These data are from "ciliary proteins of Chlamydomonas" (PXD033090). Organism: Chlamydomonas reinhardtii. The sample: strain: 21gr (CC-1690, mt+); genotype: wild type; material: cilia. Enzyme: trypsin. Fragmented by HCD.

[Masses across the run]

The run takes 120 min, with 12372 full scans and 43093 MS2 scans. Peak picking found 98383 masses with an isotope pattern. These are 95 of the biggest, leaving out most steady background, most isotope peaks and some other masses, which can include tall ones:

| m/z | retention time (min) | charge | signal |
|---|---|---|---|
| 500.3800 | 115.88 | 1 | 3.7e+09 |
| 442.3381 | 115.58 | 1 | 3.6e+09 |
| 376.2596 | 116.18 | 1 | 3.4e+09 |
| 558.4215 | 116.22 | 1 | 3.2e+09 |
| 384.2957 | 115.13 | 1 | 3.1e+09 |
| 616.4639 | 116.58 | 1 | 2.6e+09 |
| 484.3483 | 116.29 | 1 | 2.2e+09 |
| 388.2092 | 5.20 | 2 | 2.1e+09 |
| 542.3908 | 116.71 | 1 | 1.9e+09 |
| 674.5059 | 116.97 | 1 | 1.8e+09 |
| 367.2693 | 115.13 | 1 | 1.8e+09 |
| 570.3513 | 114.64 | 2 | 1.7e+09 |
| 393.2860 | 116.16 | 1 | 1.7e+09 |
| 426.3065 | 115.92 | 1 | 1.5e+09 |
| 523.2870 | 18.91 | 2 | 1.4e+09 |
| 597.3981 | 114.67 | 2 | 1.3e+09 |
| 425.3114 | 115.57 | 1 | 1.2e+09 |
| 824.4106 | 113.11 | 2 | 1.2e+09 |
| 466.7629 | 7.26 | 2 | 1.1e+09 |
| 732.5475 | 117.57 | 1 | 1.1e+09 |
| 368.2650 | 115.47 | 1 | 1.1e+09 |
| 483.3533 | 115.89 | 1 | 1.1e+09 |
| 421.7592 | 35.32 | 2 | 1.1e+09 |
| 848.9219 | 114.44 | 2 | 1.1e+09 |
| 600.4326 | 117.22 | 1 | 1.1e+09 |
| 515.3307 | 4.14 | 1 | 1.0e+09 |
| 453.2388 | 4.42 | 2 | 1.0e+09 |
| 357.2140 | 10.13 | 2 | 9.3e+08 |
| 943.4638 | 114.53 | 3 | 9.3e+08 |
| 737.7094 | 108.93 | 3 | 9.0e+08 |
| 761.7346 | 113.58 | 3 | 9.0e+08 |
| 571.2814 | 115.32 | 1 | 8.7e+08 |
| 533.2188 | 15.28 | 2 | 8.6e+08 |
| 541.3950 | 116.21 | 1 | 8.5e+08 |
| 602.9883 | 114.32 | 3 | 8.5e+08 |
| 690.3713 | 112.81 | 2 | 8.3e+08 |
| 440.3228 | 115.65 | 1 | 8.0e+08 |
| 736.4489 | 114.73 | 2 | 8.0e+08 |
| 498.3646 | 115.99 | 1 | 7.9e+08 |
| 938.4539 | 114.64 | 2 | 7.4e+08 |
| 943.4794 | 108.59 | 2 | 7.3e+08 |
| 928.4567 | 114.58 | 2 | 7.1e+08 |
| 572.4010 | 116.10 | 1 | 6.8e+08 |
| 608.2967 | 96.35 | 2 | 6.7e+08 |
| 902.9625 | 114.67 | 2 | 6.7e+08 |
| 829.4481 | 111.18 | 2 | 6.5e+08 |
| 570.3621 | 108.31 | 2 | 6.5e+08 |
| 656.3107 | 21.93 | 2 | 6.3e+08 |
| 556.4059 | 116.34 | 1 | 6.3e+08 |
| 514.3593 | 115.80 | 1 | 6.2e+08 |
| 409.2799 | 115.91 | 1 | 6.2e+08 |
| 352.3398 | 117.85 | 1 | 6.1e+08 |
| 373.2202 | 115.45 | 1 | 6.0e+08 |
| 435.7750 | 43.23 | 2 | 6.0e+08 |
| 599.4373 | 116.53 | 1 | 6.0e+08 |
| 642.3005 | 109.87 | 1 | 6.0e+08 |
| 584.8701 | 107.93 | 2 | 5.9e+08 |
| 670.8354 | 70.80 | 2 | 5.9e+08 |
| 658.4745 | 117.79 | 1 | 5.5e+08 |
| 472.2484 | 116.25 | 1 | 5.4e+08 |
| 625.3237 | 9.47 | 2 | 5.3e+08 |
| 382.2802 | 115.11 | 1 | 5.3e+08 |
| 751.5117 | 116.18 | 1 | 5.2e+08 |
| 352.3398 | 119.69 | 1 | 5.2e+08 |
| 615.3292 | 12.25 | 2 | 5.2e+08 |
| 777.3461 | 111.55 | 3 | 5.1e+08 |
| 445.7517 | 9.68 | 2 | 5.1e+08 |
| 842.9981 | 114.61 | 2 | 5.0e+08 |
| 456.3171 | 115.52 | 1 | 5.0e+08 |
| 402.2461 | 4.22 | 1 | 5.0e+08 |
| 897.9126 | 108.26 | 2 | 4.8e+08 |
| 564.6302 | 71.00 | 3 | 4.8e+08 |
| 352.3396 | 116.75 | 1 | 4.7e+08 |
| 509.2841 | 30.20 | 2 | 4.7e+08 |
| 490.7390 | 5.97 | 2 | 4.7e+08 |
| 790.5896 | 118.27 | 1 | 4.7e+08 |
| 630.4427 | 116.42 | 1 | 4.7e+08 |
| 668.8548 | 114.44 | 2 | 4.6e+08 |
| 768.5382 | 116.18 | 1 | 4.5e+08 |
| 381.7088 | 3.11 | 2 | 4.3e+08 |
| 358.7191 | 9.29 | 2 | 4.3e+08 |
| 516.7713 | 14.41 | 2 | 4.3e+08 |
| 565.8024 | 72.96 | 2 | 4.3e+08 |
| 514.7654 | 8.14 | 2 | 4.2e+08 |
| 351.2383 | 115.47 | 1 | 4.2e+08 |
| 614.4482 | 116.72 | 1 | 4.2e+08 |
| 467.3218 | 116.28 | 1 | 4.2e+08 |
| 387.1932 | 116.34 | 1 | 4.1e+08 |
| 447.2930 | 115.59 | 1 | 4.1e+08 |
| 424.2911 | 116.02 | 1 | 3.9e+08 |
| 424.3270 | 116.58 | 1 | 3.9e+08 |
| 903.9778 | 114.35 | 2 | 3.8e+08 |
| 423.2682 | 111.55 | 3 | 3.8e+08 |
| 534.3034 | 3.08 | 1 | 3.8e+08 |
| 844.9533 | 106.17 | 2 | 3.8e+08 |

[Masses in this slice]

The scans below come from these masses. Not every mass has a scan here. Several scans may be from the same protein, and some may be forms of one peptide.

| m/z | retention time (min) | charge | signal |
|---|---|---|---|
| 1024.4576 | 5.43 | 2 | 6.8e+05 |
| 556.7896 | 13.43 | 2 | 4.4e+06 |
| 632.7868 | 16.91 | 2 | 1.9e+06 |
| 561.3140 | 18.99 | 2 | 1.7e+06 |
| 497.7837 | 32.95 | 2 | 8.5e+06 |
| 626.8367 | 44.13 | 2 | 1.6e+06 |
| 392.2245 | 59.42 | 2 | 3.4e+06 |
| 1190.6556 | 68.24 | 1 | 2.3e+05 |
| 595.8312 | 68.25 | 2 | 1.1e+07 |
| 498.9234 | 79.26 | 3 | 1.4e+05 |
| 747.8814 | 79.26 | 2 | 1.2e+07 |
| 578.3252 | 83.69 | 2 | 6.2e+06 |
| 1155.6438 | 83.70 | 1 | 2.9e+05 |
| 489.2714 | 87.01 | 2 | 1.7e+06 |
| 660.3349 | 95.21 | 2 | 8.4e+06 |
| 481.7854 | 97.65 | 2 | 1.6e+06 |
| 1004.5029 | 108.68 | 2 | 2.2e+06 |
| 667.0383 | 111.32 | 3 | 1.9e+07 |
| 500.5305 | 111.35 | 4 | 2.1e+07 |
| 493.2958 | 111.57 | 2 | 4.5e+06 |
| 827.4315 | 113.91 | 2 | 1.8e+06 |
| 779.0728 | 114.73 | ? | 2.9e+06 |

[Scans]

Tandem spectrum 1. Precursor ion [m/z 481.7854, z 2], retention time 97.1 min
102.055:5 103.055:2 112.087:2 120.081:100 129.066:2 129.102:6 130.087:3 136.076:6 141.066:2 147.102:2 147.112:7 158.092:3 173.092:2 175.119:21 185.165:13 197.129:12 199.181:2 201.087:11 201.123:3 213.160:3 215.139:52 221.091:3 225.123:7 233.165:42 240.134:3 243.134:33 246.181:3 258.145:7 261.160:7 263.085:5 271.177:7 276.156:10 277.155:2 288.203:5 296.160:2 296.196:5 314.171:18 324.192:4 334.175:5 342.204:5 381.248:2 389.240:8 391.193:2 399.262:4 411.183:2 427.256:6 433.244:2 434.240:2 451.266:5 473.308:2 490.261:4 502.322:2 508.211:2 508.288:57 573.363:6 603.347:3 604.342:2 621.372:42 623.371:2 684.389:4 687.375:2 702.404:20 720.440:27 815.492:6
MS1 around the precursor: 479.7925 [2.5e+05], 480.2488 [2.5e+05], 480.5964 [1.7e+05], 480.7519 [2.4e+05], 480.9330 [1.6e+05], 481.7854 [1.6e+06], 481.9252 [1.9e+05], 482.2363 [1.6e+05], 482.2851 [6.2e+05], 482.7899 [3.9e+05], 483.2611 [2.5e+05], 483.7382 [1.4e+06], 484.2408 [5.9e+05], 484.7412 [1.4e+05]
Assignment: ELVIGYLR 0.90
From: Cilia- and flagella-associated protein 157 (CHLRE_08g358528v5, A0A2K3DG57)
Ions assigned:
* 102.055 = a(1)
* 112.087 = immonium R-NH3
* 136.076 = immonium Y
* 158.092 = y(1)-NH3
* 175.119 = y(1)
* 185.165 = internal-LV-CO
* 213.160 = internal-LV
* 215.139 = a(2)
* 221.091 = internal-GY
* 225.123 = b(2)-H2O
* 243.134 = b(2)
* 271.177 = y(2)-NH3
* 277.155 = internal-YL
* 288.203 = y(2)
* 324.192 = b(3)-H2O
* 334.175 = internal-IGY
* 342.204 = b(3)
* 433.244 = internal-VIGY
* 434.240 = y(3)-NH3
* 451.266 = y(3)
* 508.288 = y(4)
* 604.342 = y(5)-NH3
* 621.372 = y(5)
* 720.440 = y(6)

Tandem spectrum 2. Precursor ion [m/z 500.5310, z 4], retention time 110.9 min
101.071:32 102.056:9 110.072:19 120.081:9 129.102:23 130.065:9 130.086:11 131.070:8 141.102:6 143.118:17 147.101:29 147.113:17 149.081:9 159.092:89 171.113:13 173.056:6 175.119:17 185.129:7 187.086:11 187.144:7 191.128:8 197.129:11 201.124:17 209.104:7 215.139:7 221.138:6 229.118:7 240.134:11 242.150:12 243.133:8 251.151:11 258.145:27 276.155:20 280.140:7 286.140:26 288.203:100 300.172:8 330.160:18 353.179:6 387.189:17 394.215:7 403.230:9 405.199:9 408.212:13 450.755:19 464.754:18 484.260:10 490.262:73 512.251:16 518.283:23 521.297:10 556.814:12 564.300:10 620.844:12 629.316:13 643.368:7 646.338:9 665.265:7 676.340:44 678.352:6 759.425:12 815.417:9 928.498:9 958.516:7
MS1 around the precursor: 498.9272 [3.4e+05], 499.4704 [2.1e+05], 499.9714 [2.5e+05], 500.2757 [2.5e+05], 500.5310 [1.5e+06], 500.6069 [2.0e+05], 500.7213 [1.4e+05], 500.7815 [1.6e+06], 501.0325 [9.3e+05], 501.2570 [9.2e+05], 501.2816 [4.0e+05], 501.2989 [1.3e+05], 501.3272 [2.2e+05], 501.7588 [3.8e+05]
Assignment: LGDLAAHLHLAQLQLEEK 0.99
From: Cilia- and flagella-associated protein 157 (CHLRE_08g358528v5, A0A2K3DG57)
Ions assigned:
* 101.071 = immonium Q
* 102.056 = immonium E
* 110.072 = immonium H
* 129.102 = y(1)-H2O
* 130.086 = y(1)-NH3
* 143.118 = a(2)
* 147.113 = y(1)
* 171.113 = b(2)
* 258.145 = a(3)
* 276.155 = y(2)
* 280.140 = internal-AAH
* 286.140 = b(3)
* 387.189 = y(3)-H2O
* 405.199 = y(3)
* 464.754 = b(9) 2+
* 518.283 = y(4)
* 521.297 = b(10) 2+
* 556.814 = b(11) 2+
* 620.844 = b(12) 2+
* 629.316 = y(5)-NH3
* 646.338 = y(5)
* 678.352 = b(7)
* 759.425 = y(6)
* 928.498 = b(9)
* 958.516 = y(8)

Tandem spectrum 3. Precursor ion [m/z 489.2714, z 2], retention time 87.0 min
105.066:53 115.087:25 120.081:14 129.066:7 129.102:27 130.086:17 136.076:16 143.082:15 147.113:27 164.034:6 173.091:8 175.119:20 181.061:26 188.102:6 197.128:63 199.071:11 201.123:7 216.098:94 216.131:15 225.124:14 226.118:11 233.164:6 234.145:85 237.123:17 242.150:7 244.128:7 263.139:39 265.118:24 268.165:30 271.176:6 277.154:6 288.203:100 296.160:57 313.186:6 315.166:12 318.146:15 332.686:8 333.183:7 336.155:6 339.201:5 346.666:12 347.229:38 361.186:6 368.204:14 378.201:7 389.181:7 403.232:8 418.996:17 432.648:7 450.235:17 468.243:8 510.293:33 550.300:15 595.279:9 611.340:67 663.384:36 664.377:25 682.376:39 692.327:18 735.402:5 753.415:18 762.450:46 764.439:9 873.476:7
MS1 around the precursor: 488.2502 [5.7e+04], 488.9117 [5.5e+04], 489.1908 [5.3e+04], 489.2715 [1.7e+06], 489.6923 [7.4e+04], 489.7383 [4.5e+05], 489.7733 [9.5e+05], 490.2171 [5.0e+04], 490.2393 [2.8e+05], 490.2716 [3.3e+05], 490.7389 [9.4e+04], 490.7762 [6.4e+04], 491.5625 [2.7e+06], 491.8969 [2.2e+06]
Assignment: [Gln->pyro-Glu]-QLAATYLSK 0.99
From: Flagellar associated protein (CHLRE_02g081050v5, A0A2K3E0J7)
Ions assigned:
* 115.087 = internal-AA-CO
* 129.102 = y(1)-H2O
* 130.086 = y(1)-NH3
* 136.076 = immonium Y
* 143.082 = internal-AA
* 147.113 = y(1)
* 173.091 = internal-AT
* 197.128 = a(2)
* 201.123 = internal-LS
* 216.131 = y(2)-H2O
* 225.124 = b(2)
* 226.118 = internal-AAT-H2O
* 234.145 = y(2)
* 237.123 = internal-TY-CO
* 244.128 = internal-AAT
* 265.118 = internal-TY
* 268.165 = a(3)
* 277.154 = internal-YL
* 296.160 = b(3)
* 318.146 = internal-ATY-H2O
* 332.686 = y(6)-H2O 2+
* 333.183 = y(6)-NH3 2+
* 336.155 = internal-ATY
* 347.229 = y(3)
* 368.204 = y(7)-H2O 2+
* 378.201 = internal-TYL
* 450.235 = b(5)-H2O
* 468.243 = b(5)
* 510.293 = y(4)
* 611.340 = y(5)
* 682.376 = y(6)
* 735.402 = y(7)-H2O
* 753.415 = y(7)
Probable second peptide in the scan: SQVLFDLR, charge 2, m/z 489.27; its peaks: y(1) 175.119, b(2) 216.098, y(2) 288.203, b(3) 315.166, y(3) 403.232, y(4) 550.300, y(5) 663.384, y(6) 762.450

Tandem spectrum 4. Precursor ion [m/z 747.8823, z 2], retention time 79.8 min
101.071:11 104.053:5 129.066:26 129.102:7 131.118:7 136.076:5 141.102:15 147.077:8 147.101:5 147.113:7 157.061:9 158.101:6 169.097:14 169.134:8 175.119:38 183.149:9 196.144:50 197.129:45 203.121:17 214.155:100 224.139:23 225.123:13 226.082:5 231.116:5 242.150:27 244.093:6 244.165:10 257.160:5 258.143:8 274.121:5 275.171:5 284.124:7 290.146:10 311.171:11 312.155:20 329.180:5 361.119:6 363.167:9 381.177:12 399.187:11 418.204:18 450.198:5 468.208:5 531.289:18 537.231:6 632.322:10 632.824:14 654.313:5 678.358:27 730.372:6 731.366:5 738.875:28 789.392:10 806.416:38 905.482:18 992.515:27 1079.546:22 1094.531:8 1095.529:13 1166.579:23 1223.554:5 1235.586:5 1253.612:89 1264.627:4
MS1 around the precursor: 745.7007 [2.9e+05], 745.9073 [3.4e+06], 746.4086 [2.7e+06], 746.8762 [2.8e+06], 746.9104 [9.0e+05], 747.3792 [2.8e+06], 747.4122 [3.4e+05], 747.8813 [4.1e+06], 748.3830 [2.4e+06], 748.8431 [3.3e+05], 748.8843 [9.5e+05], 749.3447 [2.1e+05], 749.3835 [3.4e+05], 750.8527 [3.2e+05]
Assignment: QISSSSVQFLQDR 0.99
From: Flagellar associated protein (CHLRE_02g081050v5, A0A2K3E0J7)
Ions assigned:
* 101.071 = a(1)
* 175.119 = y(1)
* 214.155 = a(2)
* 224.139 = b(2)-H2O
* 225.123 = b(2)-NH3
* 242.150 = b(2)
* 244.093 = internal-QD
* 290.146 = y(2)
* 311.171 = b(3)-H2O
* 312.155 = b(3)-NH3
* 329.180 = b(3)
* 399.187 = b(4)-NH3
* 418.204 = y(3)
* 531.289 = y(4)
* 678.358 = y(5)
* 738.875 = precursor-H2O 2+
* 789.392 = y(6)-NH3
* 806.416 = y(6)
* 905.482 = y(7)
* 992.515 = y(8)
* 1079.546 = y(9)
* 1166.579 = y(10)
* 1253.612 = y(11)

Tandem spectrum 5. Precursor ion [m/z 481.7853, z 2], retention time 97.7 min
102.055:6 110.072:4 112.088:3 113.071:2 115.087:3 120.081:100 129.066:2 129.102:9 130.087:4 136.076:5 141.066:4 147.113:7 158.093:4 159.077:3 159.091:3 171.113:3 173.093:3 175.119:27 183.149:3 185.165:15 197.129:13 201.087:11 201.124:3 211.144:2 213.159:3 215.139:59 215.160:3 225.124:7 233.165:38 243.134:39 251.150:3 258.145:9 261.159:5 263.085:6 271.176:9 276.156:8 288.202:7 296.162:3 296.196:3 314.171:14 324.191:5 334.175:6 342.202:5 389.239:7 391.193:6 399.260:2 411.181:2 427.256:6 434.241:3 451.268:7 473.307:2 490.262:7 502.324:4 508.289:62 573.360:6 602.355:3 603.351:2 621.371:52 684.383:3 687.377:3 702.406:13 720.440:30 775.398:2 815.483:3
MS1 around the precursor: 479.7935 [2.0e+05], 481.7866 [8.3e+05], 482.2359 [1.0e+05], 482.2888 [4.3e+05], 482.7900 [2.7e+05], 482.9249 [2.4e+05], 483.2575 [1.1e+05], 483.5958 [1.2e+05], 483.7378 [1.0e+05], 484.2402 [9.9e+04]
The same precursor as scan 1. The peaks in common include scan 1's b(2), b(3), y(1), y(2), y(3), y(4), y(5) and y(6).
Assignment: ELVIGYLR 0.90
From: Cilia- and flagella-associated protein 157 (CHLRE_08g358528v5, A0A2K3DG57)
Ions assigned:
* 102.055 = a(1)
* 112.088 = immonium R-NH3
* 136.076 = immonium Y
* 158.093 = y(1)-NH3
* 171.113 = internal-IG
* 175.119 = y(1)
* 185.165 = internal-LV-CO
* 213.159 = internal-LV
* 215.139 = a(2)
* 225.124 = b(2)-H2O
* 243.134 = b(2)
* 271.176 = y(2)-NH3
* 288.202 = y(2)
* 324.191 = b(3)-H2O
* 334.175 = internal-IGY
* 342.202 = b(3)
* 434.241 = y(3)-NH3
* 451.268 = y(3)
* 508.289 = y(4)
* 621.371 = y(5)
* 720.440 = y(6)

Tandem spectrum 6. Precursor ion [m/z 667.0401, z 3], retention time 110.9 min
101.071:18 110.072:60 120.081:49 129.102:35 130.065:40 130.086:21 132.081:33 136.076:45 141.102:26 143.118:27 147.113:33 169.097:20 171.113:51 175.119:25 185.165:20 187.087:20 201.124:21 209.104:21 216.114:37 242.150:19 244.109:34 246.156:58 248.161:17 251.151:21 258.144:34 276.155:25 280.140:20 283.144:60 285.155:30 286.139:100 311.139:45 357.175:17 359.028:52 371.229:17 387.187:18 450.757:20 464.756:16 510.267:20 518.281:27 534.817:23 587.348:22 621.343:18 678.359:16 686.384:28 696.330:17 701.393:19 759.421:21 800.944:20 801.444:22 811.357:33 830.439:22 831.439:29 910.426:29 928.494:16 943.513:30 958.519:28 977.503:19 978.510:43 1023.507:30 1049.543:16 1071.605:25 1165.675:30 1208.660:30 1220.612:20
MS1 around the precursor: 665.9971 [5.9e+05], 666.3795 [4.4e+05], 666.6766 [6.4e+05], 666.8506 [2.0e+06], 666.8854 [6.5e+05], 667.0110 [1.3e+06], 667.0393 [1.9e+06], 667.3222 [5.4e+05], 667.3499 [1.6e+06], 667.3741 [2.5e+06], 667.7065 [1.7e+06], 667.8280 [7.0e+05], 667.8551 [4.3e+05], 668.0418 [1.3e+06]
Same neutral mass as scan 2, at another charge and at about the same time. Recurring here: scan 2's b(7), b(9), b(9) 2+, y(1), y(2), y(4), y(6) and y(8).
Assignment: LGDLAAHLHLAQLQLEEK 0.99
From: Cilia- and flagella-associated protein 157 (CHLRE_08g358528v5, A0A2K3DG57)
Ions assigned:
* 101.071 = immonium Q
* 110.072 = immonium H
* 129.102 = y(1)-H2O
* 130.086 = y(1)-NH3
* 143.118 = a(2)
* 147.113 = y(1)
* 171.113 = b(2)
* 258.144 = a(3)
* 276.155 = y(2)
* 280.140 = internal-AAH
* 286.139 = b(3)
* 357.175 = internal-GDLA
* 387.187 = y(3)-H2O
* 464.756 = b(9) 2+
* 518.281 = y(4)
* 678.359 = b(7)
* 759.421 = y(6)
* 800.944 = y(14) 2+
* 801.444 = y(14) 2+ iso1
* 928.494 = b(9)
* 943.513 = y(17) 2+
* 958.519 = y(8)
* 1071.605 = y(9)
* 1208.660 = y(10)
Probable second peptide in the scan: IGNAFENLIDAR, charge 2, m/z 666.85; its peaks: y(1) 175.119, y(2) 246.156, b(3) 285.155, y(5) 587.348, y(6) 701.393, y(7) 830.439, y(8) 977.503

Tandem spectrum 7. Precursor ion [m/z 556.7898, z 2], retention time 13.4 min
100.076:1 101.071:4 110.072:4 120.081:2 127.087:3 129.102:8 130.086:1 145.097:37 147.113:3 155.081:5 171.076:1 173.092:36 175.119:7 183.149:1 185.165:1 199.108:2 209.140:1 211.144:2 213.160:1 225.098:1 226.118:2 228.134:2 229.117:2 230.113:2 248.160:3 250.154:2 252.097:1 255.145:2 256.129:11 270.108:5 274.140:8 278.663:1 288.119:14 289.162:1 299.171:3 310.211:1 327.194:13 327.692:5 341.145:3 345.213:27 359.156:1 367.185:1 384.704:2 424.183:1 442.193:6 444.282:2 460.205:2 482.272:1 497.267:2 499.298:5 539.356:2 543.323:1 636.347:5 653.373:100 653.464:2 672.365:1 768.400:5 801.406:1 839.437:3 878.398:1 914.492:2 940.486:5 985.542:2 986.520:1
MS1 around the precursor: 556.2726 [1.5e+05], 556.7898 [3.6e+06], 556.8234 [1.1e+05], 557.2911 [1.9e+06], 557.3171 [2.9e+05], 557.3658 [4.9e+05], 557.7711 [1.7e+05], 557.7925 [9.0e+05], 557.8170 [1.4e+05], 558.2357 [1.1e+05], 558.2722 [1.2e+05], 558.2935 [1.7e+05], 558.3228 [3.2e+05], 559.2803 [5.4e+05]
Assignment: TATADPGPLNR 0.99
From: Flagellar associated protein (CHLRE_02g081050v5, A0A2K3E0J7)
Ions assigned:
* 145.097 = a(2)
* 155.081 = b(2)-H2O
* 173.092 = b(2)
* 175.119 = y(1)
* 183.149 = internal-PL-CO
* 211.144 = internal-PL
* 228.134 = internal-LN
* 256.129 = b(3)-H2O
* 270.108 = internal-DPG
* 274.140 = b(3)
* 278.663 = y(5) 2+
* 288.119 = internal-TAD
* 289.162 = y(2)
* 341.145 = internal-ADPG
* 359.156 = internal-ATAD
* 384.704 = y(7) 2+
* 442.193 = b(5)-H2O
* 460.205 = b(5)
* 482.272 = y(4)-NH3
* 499.298 = y(4)
* 636.347 = y(6)-NH3
* 653.373 = y(6)
* 768.400 = y(7)
* 839.437 = y(8)
* 940.486 = y(9)

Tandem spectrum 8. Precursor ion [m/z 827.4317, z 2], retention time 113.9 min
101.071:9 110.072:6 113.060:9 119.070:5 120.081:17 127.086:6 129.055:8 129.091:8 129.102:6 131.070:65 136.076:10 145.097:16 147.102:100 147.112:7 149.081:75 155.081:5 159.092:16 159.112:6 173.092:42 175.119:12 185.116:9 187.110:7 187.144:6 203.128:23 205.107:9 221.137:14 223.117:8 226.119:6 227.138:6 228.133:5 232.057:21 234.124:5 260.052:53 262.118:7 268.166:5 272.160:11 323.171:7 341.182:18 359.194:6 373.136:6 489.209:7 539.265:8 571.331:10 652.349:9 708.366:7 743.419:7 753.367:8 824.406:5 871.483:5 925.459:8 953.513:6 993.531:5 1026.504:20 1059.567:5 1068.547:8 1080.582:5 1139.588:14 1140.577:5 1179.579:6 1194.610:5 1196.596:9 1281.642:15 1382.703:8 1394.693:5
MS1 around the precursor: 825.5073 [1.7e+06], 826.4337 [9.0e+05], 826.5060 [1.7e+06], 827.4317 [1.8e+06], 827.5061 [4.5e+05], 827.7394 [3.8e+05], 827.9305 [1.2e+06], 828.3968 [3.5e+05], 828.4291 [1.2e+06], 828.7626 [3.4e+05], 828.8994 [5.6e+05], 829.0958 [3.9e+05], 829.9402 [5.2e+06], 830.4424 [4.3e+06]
Assignment: TAVSVQDTTVLNFMK 0.99
From: Flagellar associated protein (CHLRE_02g081050v5, A0A2K3E0J7)
Ions assigned:
* 101.071 = immonium Q
* 120.081 = immonium F
* 129.102 = y(1)-H2O
* 145.097 = a(2)
* 147.112 = y(1)
* 155.081 = b(2)-H2O
* 173.092 = b(2)
* 272.160 = b(3)
* 341.182 = b(4)-H2O
* 359.194 = b(4)
* 539.265 = y(4)
* 652.349 = y(5)
* 953.513 = y(8)
* 1068.547 = y(9)
* 1179.579 = y(10)-NH3
* 1196.596 = y(10)
* 1382.703 = y(12)

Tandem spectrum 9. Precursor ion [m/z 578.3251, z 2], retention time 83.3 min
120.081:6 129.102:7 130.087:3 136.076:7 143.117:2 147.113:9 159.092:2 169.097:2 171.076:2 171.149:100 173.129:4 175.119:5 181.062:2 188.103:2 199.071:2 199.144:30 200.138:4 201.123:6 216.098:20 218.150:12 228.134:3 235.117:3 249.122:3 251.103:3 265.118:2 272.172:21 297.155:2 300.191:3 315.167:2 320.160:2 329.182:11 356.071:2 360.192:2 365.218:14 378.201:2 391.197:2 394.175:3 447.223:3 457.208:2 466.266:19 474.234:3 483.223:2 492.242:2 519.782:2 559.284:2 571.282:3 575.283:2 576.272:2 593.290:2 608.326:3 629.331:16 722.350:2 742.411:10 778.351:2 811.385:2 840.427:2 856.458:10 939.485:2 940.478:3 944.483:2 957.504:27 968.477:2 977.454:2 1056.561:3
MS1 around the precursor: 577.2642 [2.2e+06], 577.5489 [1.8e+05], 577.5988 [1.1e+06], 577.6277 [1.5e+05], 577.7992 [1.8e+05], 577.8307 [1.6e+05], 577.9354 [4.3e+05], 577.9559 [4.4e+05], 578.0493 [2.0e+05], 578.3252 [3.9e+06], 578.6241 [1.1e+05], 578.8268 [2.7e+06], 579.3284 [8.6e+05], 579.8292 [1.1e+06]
Assignment: VVTNLYTFAK 0.99
From: Flagellar associated protein (CHLRE_02g081050v5, A0A2K3E0J7)
Ions assigned:
* 120.081 = immonium F
* 129.102 = y(1)-H2O
* 130.087 = y(1)-NH3
* 136.076 = immonium Y
* 147.113 = y(1)
* 171.149 = a(2)
* 188.103 = internal-TN-CO
* 199.144 = b(2)
* 200.138 = y(2)-H2O
* 201.123 = y(2)-NH3
* 216.098 = internal-TN
* 218.150 = y(2)
* 228.134 = internal-NL
* 249.122 = internal-TF
* 265.118 = internal-YT
* 300.191 = b(3)
* 315.167 = y(5) 2+
* 320.160 = internal-TFA
* 329.182 = internal-TNL
* 360.192 = internal-LYT-H2O
* 365.218 = y(3)
* 378.201 = internal-LYT
* 391.197 = internal-NLY
* 466.266 = y(4)
* 483.223 = internal-YTFA
* 492.242 = internal-TNLY
* 519.782 = y(9)-H2O 2+
* 629.331 = y(5)
* 742.411 = y(6)
* 856.458 = y(7)
* 939.485 = y(8)-H2O
* 940.478 = y(8)-NH3
* 957.504 = y(8)

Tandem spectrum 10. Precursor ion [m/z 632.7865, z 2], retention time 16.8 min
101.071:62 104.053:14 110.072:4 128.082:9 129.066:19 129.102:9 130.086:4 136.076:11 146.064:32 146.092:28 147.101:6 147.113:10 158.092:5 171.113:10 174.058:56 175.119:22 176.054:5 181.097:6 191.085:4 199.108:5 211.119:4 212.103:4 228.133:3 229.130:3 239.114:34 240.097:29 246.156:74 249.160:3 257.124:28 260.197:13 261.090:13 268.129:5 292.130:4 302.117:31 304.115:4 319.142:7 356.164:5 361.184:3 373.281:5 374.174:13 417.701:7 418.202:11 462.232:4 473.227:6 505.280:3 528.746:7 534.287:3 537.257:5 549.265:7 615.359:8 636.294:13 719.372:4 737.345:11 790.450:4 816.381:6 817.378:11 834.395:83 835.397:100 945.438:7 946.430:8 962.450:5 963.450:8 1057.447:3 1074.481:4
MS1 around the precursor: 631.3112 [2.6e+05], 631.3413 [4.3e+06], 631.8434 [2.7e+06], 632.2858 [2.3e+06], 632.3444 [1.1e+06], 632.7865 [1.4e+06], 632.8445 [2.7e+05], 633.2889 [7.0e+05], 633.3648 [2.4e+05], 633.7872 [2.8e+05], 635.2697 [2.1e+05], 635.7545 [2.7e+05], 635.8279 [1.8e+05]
Assignment: none found

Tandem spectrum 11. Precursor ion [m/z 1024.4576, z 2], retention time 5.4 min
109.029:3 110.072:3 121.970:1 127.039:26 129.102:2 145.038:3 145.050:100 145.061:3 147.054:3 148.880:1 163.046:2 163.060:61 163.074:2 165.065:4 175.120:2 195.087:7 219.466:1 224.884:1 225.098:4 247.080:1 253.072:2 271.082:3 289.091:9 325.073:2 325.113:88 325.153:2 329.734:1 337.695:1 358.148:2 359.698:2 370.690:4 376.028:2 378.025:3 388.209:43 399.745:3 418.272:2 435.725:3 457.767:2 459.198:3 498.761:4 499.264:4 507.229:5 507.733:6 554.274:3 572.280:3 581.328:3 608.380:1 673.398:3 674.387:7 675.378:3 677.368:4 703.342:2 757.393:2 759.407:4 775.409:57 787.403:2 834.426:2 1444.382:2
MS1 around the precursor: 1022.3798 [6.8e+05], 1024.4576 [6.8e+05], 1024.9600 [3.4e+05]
Assignment: unidentified

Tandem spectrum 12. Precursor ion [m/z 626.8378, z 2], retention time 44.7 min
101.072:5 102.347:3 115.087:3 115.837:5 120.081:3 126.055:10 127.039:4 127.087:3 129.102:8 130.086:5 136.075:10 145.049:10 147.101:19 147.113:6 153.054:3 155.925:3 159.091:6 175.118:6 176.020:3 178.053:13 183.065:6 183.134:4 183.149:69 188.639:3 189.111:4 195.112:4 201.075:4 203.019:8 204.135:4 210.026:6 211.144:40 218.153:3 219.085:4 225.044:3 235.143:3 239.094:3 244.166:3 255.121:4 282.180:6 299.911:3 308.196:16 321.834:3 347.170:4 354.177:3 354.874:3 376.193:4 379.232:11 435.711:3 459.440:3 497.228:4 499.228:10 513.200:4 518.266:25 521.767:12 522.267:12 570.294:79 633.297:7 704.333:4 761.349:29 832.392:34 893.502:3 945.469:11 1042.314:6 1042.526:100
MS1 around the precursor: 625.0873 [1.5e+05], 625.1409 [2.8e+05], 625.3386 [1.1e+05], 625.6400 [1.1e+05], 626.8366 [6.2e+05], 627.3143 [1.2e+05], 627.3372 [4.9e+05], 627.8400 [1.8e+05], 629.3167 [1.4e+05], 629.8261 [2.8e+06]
Assignment: LPPLAGADAAGGSR 0.99
From: Cilia- and flagella-associated protein 157 (CHLRE_08g358528v5, A0A2K3DG57)
Ions assigned:
* 175.118 = y(1)
* 183.149 = a(2)
* 195.112 = internal-PP
* 211.144 = b(2)
* 282.180 = internal-PLA
* 308.196 = b(3)
* 376.193 = y(4)
* 379.232 = internal-PPLA
* 518.266 = y(6)
* 521.767 = y(12) 2+
* 522.267 = y(12) 2+ iso1
* 570.294 = y(13) 2+
* 633.297 = y(7)
* 704.333 = y(8)
* 761.349 = y(9)
* 832.392 = y(10)
* 945.469 = y(11)
* 1042.526 = y(12)

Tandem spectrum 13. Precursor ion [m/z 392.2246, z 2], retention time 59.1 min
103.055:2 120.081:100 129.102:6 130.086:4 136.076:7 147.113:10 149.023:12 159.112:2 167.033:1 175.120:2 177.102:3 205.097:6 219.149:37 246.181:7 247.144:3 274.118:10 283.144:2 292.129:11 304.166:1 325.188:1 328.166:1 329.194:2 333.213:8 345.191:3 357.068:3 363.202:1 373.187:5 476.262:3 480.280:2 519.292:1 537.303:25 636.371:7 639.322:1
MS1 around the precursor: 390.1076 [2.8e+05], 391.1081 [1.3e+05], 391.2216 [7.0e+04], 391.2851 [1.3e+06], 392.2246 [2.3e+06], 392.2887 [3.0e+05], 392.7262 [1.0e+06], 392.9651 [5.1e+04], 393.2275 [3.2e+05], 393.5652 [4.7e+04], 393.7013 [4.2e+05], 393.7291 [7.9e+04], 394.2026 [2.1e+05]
Assignment: FVGFSVK 0.99
From: Flagellar associated protein (CHLRE_02g081050v5, A0A2K3E0J7)
Ions assigned:
* 120.081 = immonium F
* 129.102 = y(1)-H2O
* 130.086 = y(1)-NH3
* 147.113 = y(1)
* 177.102 = internal-GF-CO
* 205.097 = internal-GF
* 219.149 = a(2)
* 246.181 = y(2)
* 247.144 = b(2)
* 274.118 = internal-GFS-H2O
* 292.129 = internal-GFS
* 304.166 = b(3)
* 333.213 = y(3)
* 480.280 = y(4)
* 519.292 = y(5)-H2O
* 537.303 = y(5)
* 636.371 = y(6)

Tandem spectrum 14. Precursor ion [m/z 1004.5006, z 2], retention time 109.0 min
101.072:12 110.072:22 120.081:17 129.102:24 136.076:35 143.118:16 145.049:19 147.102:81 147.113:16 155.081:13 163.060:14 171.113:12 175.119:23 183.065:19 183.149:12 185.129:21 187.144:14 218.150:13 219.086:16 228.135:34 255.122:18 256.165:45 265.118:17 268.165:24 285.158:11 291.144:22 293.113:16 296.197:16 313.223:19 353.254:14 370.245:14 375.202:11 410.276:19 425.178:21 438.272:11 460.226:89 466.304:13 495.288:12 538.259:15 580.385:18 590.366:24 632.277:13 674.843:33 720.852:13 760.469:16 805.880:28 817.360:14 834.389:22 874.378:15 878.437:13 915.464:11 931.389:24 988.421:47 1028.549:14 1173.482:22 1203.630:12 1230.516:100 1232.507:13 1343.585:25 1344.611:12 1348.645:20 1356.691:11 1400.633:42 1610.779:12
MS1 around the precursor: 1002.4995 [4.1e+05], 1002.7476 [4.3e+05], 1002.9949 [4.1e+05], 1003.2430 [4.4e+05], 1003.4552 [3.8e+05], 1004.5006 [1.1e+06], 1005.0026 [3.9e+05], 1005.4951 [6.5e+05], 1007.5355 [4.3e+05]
Assignment: GLGLGPLGLGGQGGGGGAGDGGGGGR 0.99
From: Cilia- and flagella-associated protein 157 (CHLRE_08g358528v5, A0A2K3DG57)
Ions assigned:
* 101.072 = immonium Q
* 143.118 = a(2)
* 155.081 = internal-GP
* 171.113 = b(2)
* 175.119 = y(1)
* 228.135 = b(3)
* 268.165 = internal-LGP
* 285.158 = internal-GLGG
* 438.272 = internal-PLGLG
* 460.226 = y(6)
* 495.288 = b(6)
* 590.366 = b(7)-H2O
* 632.277 = y(8)
* 760.469 = b(9)-H2O
* 805.880 = y(21) 2+
* 817.360 = y(11)
* 834.389 = y(22) 2+
* 874.378 = y(12)
* 931.389 = y(13)
* 988.421 = y(14)
* 1173.482 = y(16)
* 1230.516 = y(17)
* 1343.585 = y(18)
* 1400.633 = y(19)
* 1610.779 = y(21)

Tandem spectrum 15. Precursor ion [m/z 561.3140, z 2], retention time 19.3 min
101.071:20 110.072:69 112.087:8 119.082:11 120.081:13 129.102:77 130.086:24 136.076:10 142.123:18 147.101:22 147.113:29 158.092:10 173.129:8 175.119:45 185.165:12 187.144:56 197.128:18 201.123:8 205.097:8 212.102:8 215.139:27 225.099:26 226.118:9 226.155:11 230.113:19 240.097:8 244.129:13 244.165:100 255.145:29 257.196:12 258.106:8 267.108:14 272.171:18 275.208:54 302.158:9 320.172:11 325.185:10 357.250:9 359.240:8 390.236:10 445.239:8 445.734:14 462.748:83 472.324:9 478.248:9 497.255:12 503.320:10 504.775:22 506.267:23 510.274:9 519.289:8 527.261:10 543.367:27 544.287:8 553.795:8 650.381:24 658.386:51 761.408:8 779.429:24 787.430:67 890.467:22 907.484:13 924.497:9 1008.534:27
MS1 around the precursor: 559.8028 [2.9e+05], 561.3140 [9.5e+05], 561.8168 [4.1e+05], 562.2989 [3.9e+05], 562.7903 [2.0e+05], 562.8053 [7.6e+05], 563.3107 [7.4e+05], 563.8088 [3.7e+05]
Assignment: ITQEFLDKK 0.99
From: Cilia- and flagella-associated protein 157 (CHLRE_08g358528v5, A0A2K3DG57)
Ions assigned:
* 101.071 = immonium Q
* 120.081 = immonium F
* 129.102 = y(1)-H2O
* 130.086 = y(1)-NH3
* 147.113 = y(1)
* 187.144 = a(2)
* 197.128 = b(2)-H2O
* 215.139 = b(2)
* 257.196 = y(2)-H2O
* 275.208 = y(2)
* 325.185 = b(3)-H2O
* 390.236 = y(3)
* 445.239 = y(7)-H2O 2+
* 445.734 = y(7)-NH3 2+
* 503.320 = y(4)
* 504.775 = y(8) 2+
* 650.381 = y(5)
* 779.429 = y(6)
* 890.467 = y(7)-NH3
* 907.484 = y(7)
* 1008.534 = y(8)

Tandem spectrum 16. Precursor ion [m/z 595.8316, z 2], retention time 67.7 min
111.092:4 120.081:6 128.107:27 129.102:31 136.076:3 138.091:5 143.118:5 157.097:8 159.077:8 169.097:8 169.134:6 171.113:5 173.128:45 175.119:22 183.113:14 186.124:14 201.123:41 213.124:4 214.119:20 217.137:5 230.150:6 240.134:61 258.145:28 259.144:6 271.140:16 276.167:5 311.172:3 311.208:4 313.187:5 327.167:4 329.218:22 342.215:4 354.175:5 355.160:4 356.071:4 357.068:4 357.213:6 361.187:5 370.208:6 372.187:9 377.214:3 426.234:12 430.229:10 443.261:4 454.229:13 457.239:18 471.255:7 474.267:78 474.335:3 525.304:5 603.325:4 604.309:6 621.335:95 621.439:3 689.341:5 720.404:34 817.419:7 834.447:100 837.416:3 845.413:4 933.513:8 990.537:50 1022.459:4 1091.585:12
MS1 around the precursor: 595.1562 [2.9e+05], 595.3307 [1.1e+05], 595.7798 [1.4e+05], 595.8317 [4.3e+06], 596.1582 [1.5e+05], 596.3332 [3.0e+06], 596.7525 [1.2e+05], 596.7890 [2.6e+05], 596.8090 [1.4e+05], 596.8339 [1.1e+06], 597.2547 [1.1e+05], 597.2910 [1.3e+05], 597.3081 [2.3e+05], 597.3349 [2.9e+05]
Assignment: VTGVNVFPTTR 0.99
From: Flagellar associated protein (CHLRE_02g081050v5, A0A2K3E0J7)
Ions assigned:
* 120.081 = immonium F
* 129.102 = internal-GV-CO
* 157.097 = internal-GV
* 159.077 = internal-TG
* 173.128 = a(2)
* 175.119 = y(1)
* 183.113 = b(2)-H2O
* 186.124 = internal-VN-CO
* 201.123 = b(2)
* 214.119 = internal-VN
* 230.150 = a(3)
* 240.134 = b(3)-H2O
* 258.145 = b(3)
* 271.140 = internal-GVN
* 276.167 = y(2)
* 311.172 = y(5) 2+
* 313.187 = internal-VNV
* 329.218 = a(4)
* 357.213 = b(4)
* 361.187 = internal-NVF
* 370.208 = internal-GVNV
* 372.187 = internal-TGVN
* 377.214 = y(3)
* 443.261 = a(5)
* 454.229 = b(5)-NH3
* 457.239 = y(4)-NH3
* 471.255 = b(5)
* 474.267 = y(4)
* 603.325 = y(5)-H2O
* 604.309 = y(5)-NH3
* 621.335 = y(5)
* 720.404 = y(6)
* 817.419 = y(7)-NH3
* 834.447 = y(7)
* 933.513 = y(8)
* 990.537 = y(9)
* 1091.585 = y(10)

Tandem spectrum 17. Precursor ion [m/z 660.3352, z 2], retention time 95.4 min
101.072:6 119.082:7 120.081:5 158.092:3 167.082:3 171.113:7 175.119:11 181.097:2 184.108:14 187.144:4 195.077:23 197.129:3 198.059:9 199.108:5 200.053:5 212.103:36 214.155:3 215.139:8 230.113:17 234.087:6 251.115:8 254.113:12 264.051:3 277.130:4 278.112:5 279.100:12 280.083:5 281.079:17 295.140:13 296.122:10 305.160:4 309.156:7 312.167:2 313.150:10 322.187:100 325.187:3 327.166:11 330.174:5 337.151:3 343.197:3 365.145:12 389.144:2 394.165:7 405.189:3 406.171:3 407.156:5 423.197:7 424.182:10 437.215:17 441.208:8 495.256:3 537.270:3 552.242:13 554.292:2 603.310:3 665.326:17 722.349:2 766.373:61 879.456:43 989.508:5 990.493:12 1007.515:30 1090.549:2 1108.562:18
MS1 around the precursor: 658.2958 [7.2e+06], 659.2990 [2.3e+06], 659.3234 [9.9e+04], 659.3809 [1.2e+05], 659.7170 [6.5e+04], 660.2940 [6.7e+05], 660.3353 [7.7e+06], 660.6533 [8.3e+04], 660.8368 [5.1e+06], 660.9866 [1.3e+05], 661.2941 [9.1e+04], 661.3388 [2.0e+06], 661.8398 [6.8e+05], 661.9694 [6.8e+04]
Assignment: NPTQITLDDFR 0.99
From: Flagellar associated protein (CHLRE_02g081050v5, A0A2K3E0J7)
Ions assigned:
* 101.072 = immonium Q
* 120.081 = immonium F
* 158.092 = y(1)-NH3
* 171.113 = internal-PT-CO
* 175.119 = y(1)
* 181.097 = internal-PT-H2O
* 184.108 = a(2)
* 187.144 = internal-IT-CO
* 195.077 = b(2)-NH3
* 197.129 = internal-IT-H2O
* 199.108 = internal-PT
* 212.103 = b(2)
* 215.139 = internal-IT
* 230.113 = internal-TQ
* 295.140 = b(3)-H2O
* 296.122 = b(3)-NH3
* 305.160 = y(2)-NH3
* 309.156 = internal-PTQ-H2O
* 313.150 = b(3)
* 322.187 = y(2)
* 325.187 = internal-TQI-H2O
* 327.166 = internal-PTQ
* 343.197 = internal-TQI
* 423.197 = b(4)-H2O
* 424.182 = b(4)-NH3
* 437.215 = y(3)
* 441.208 = b(4)
* 495.256 = y(8)-H2O 2+
* 537.270 = b(5)-NH3
* 552.242 = y(4)
* 554.292 = b(5)
* 603.310 = y(10) 2+
* 665.326 = y(5)
* 766.373 = y(6)
* 879.456 = y(7)
* 989.508 = y(8)-H2O
* 990.493 = y(8)-NH3
* 1007.515 = y(8)
* 1090.549 = y(9)-H2O
* 1108.562 = y(9)

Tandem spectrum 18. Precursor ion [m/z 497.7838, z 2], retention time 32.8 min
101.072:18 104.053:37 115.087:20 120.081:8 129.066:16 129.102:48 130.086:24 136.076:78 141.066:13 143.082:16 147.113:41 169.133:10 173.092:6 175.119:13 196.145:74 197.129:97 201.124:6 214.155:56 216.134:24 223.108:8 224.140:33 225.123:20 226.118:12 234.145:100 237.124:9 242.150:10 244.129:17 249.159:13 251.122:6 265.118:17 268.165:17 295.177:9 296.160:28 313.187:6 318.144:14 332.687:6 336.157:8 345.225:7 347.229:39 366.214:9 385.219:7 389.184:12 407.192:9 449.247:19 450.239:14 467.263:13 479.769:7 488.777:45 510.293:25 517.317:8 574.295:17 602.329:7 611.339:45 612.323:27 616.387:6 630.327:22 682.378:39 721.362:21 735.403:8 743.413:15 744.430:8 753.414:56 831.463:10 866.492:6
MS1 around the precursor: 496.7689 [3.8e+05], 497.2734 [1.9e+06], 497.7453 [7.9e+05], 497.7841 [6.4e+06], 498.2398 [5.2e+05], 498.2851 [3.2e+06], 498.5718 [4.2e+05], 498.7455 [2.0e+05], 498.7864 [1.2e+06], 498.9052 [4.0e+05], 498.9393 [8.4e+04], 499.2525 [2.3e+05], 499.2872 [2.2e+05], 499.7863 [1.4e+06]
Compared with scan 3, this peptide measures about 17.02 Da heavier. Shared peaks include scan 3's y(1), y(2), y(3), y(4), y(5), y(6) and y(7). Moved by the same mass: that scan's b(2) to 242.150, b(3) to 313.187.
Assignment: QLAATYLSK 0.99
From: Flagellar associated protein (CHLRE_02g081050v5, A0A2K3E0J7)
Ions assigned:
* 101.072 = a(1)
* 115.087 = internal-AA-CO
* 129.102 = y(1)-H2O
* 130.086 = y(1)-NH3
* 136.076 = immonium Y
* 143.082 = internal-AA
* 147.113 = y(1)
* 173.092 = internal-AT
* 201.124 = internal-LS
* 214.155 = a(2)
* 216.134 = y(2)-H2O
* 224.140 = b(2)-H2O
* 225.123 = b(2)-NH3
* 226.118 = internal-AAT-H2O
* 234.145 = y(2)
* 237.124 = internal-TY-CO
* 242.150 = b(2)
* 244.129 = internal-AAT
* 265.118 = internal-TY
* 295.177 = b(3)-H2O
* 296.160 = b(3)-NH3
* 313.187 = b(3)
* 318.144 = internal-ATY-H2O
* 332.687 = y(6)-H2O 2+
* 336.157 = internal-ATY
* 347.229 = y(3)
* 366.214 = b(4)-H2O
* 407.192 = internal-AATY
* 467.263 = b(5)-H2O
* 488.777 = precursor-H2O 2+
* 510.293 = y(4)
* 611.339 = y(5)
* 630.327 = b(6)-H2O
* 682.378 = y(6)
* 735.403 = y(7)-H2O
* 743.413 = b(7)-H2O
* 753.414 = y(7)
* 866.492 = y(8)

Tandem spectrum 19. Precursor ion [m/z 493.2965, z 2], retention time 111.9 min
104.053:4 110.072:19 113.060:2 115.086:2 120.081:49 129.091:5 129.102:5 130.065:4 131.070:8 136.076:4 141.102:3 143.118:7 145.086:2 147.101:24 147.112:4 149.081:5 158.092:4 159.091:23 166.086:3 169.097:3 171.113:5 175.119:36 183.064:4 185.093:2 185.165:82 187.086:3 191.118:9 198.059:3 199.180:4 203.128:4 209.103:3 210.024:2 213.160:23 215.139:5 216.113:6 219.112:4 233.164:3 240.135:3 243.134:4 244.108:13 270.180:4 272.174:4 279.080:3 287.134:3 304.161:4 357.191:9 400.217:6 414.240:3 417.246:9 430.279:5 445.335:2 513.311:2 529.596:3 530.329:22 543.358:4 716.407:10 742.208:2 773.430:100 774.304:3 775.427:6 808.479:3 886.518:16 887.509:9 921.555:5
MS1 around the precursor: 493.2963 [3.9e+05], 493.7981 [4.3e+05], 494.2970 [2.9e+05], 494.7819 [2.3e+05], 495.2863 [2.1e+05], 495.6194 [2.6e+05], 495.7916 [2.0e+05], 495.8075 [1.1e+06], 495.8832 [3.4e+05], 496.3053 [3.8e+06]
Assignment: VLGWLLER 0.99
From: Cilia- and flagella-associated protein 157 (CHLRE_08g358528v5, A0A2K3DG57)
Ions assigned:
* 143.118 = internal-LG-CO
* 158.092 = y(1)-NH3
* 159.091 = immonium W
* 171.113 = internal-LG
* 175.119 = y(1)
* 185.165 = a(2)
* 213.160 = b(2)
* 215.139 = internal-LE-CO
* 216.113 = internal-GW-CO
* 243.134 = internal-LE
* 244.108 = internal-GW
* 270.180 = b(3)
* 287.134 = y(2)-NH3
* 304.161 = y(2)
* 357.191 = internal-LGW
* 400.217 = y(3)-NH3
* 417.246 = y(3)
* 530.329 = y(4)
* 716.407 = y(5)
* 773.430 = y(6)
* 886.518 = y(7)

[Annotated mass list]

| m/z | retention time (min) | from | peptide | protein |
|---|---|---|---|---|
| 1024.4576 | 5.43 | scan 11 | unknown | - |
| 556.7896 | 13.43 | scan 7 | TATADPGPLNR | Flagellar associated protein (A0A2K3E0J7) |
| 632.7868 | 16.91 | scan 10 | unknown | - |
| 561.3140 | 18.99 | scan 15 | ITQEFLDKK | Cilia- and flagella-associated protein 157 (A0A2K3DG57) |
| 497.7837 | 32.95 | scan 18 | QLAATYLSK | Flagellar associated protein (A0A2K3E0J7) |
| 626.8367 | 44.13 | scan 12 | LPPLAGADAAGGSR | Cilia- and flagella-associated protein 157 (A0A2K3DG57) |
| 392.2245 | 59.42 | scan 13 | FVGFSVK | Flagellar associated protein (A0A2K3E0J7) |
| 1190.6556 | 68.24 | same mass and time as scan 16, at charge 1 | VTGVNVFPTTR | Flagellar associated protein (A0A2K3E0J7) |
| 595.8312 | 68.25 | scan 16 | VTGVNVFPTTR | Flagellar associated protein (A0A2K3E0J7) |
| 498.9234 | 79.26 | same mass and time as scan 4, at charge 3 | QISSSSVQFLQDR | Flagellar associated protein (A0A2K3E0J7) |
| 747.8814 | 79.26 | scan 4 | QISSSSVQFLQDR | Flagellar associated protein (A0A2K3E0J7) |
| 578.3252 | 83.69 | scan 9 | VVTNLYTFAK | Flagellar associated protein (A0A2K3E0J7) |
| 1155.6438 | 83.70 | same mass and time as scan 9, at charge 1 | VVTNLYTFAK | Flagellar associated protein (A0A2K3E0J7) |
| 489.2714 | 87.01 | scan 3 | [Gln->pyro-Glu]-QLAATYLSK | Flagellar associated protein (A0A2K3E0J7) |
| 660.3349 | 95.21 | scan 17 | NPTQITLDDFR | Flagellar associated protein (A0A2K3E0J7) |
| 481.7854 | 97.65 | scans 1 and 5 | ELVIGYLR | Cilia- and flagella-associated protein 157 (A0A2K3DG57) |
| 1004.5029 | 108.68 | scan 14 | GLGLGPLGLGGQGGGGGAGDGGGGGR | Cilia- and flagella-associated protein 157 (A0A2K3DG57) |
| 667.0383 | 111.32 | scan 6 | LGDLAAHLHLAQLQLEEK | Cilia- and flagella-associated protein 157 (A0A2K3DG57) |
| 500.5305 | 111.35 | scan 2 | LGDLAAHLHLAQLQLEEK | Cilia- and flagella-associated protein 157 (A0A2K3DG57) |
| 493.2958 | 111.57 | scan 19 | VLGWLLER | Cilia- and flagella-associated protein 157 (A0A2K3DG57) |
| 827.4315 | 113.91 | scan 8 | TAVSVQDTTVLNFMK | Flagellar associated protein (A0A2K3E0J7) |
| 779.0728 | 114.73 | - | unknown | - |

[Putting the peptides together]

- Scans 1, 2, 5, 6, 12, 14, 15 and 19: 6 peptides of Cilia- and flagella-associated protein 157 (CHLRE_08g358528v5, A0A2K3DG57). These scans cover residues 33-40, 141-149, 306-323, 384-397, 434-441 and 450-475 of its 697 residues.
- Scans 3, 4, 7, 8, 9, 13, 16, 17 and 18: 8 peptides of Flagellar associated protein (CHLRE_02g081050v5, A0A2K3E0J7). These scans cover residues 37-60, 79-88, 120-134, 178-184, 194-204, 237-245 and 347-357 of its 529 residues.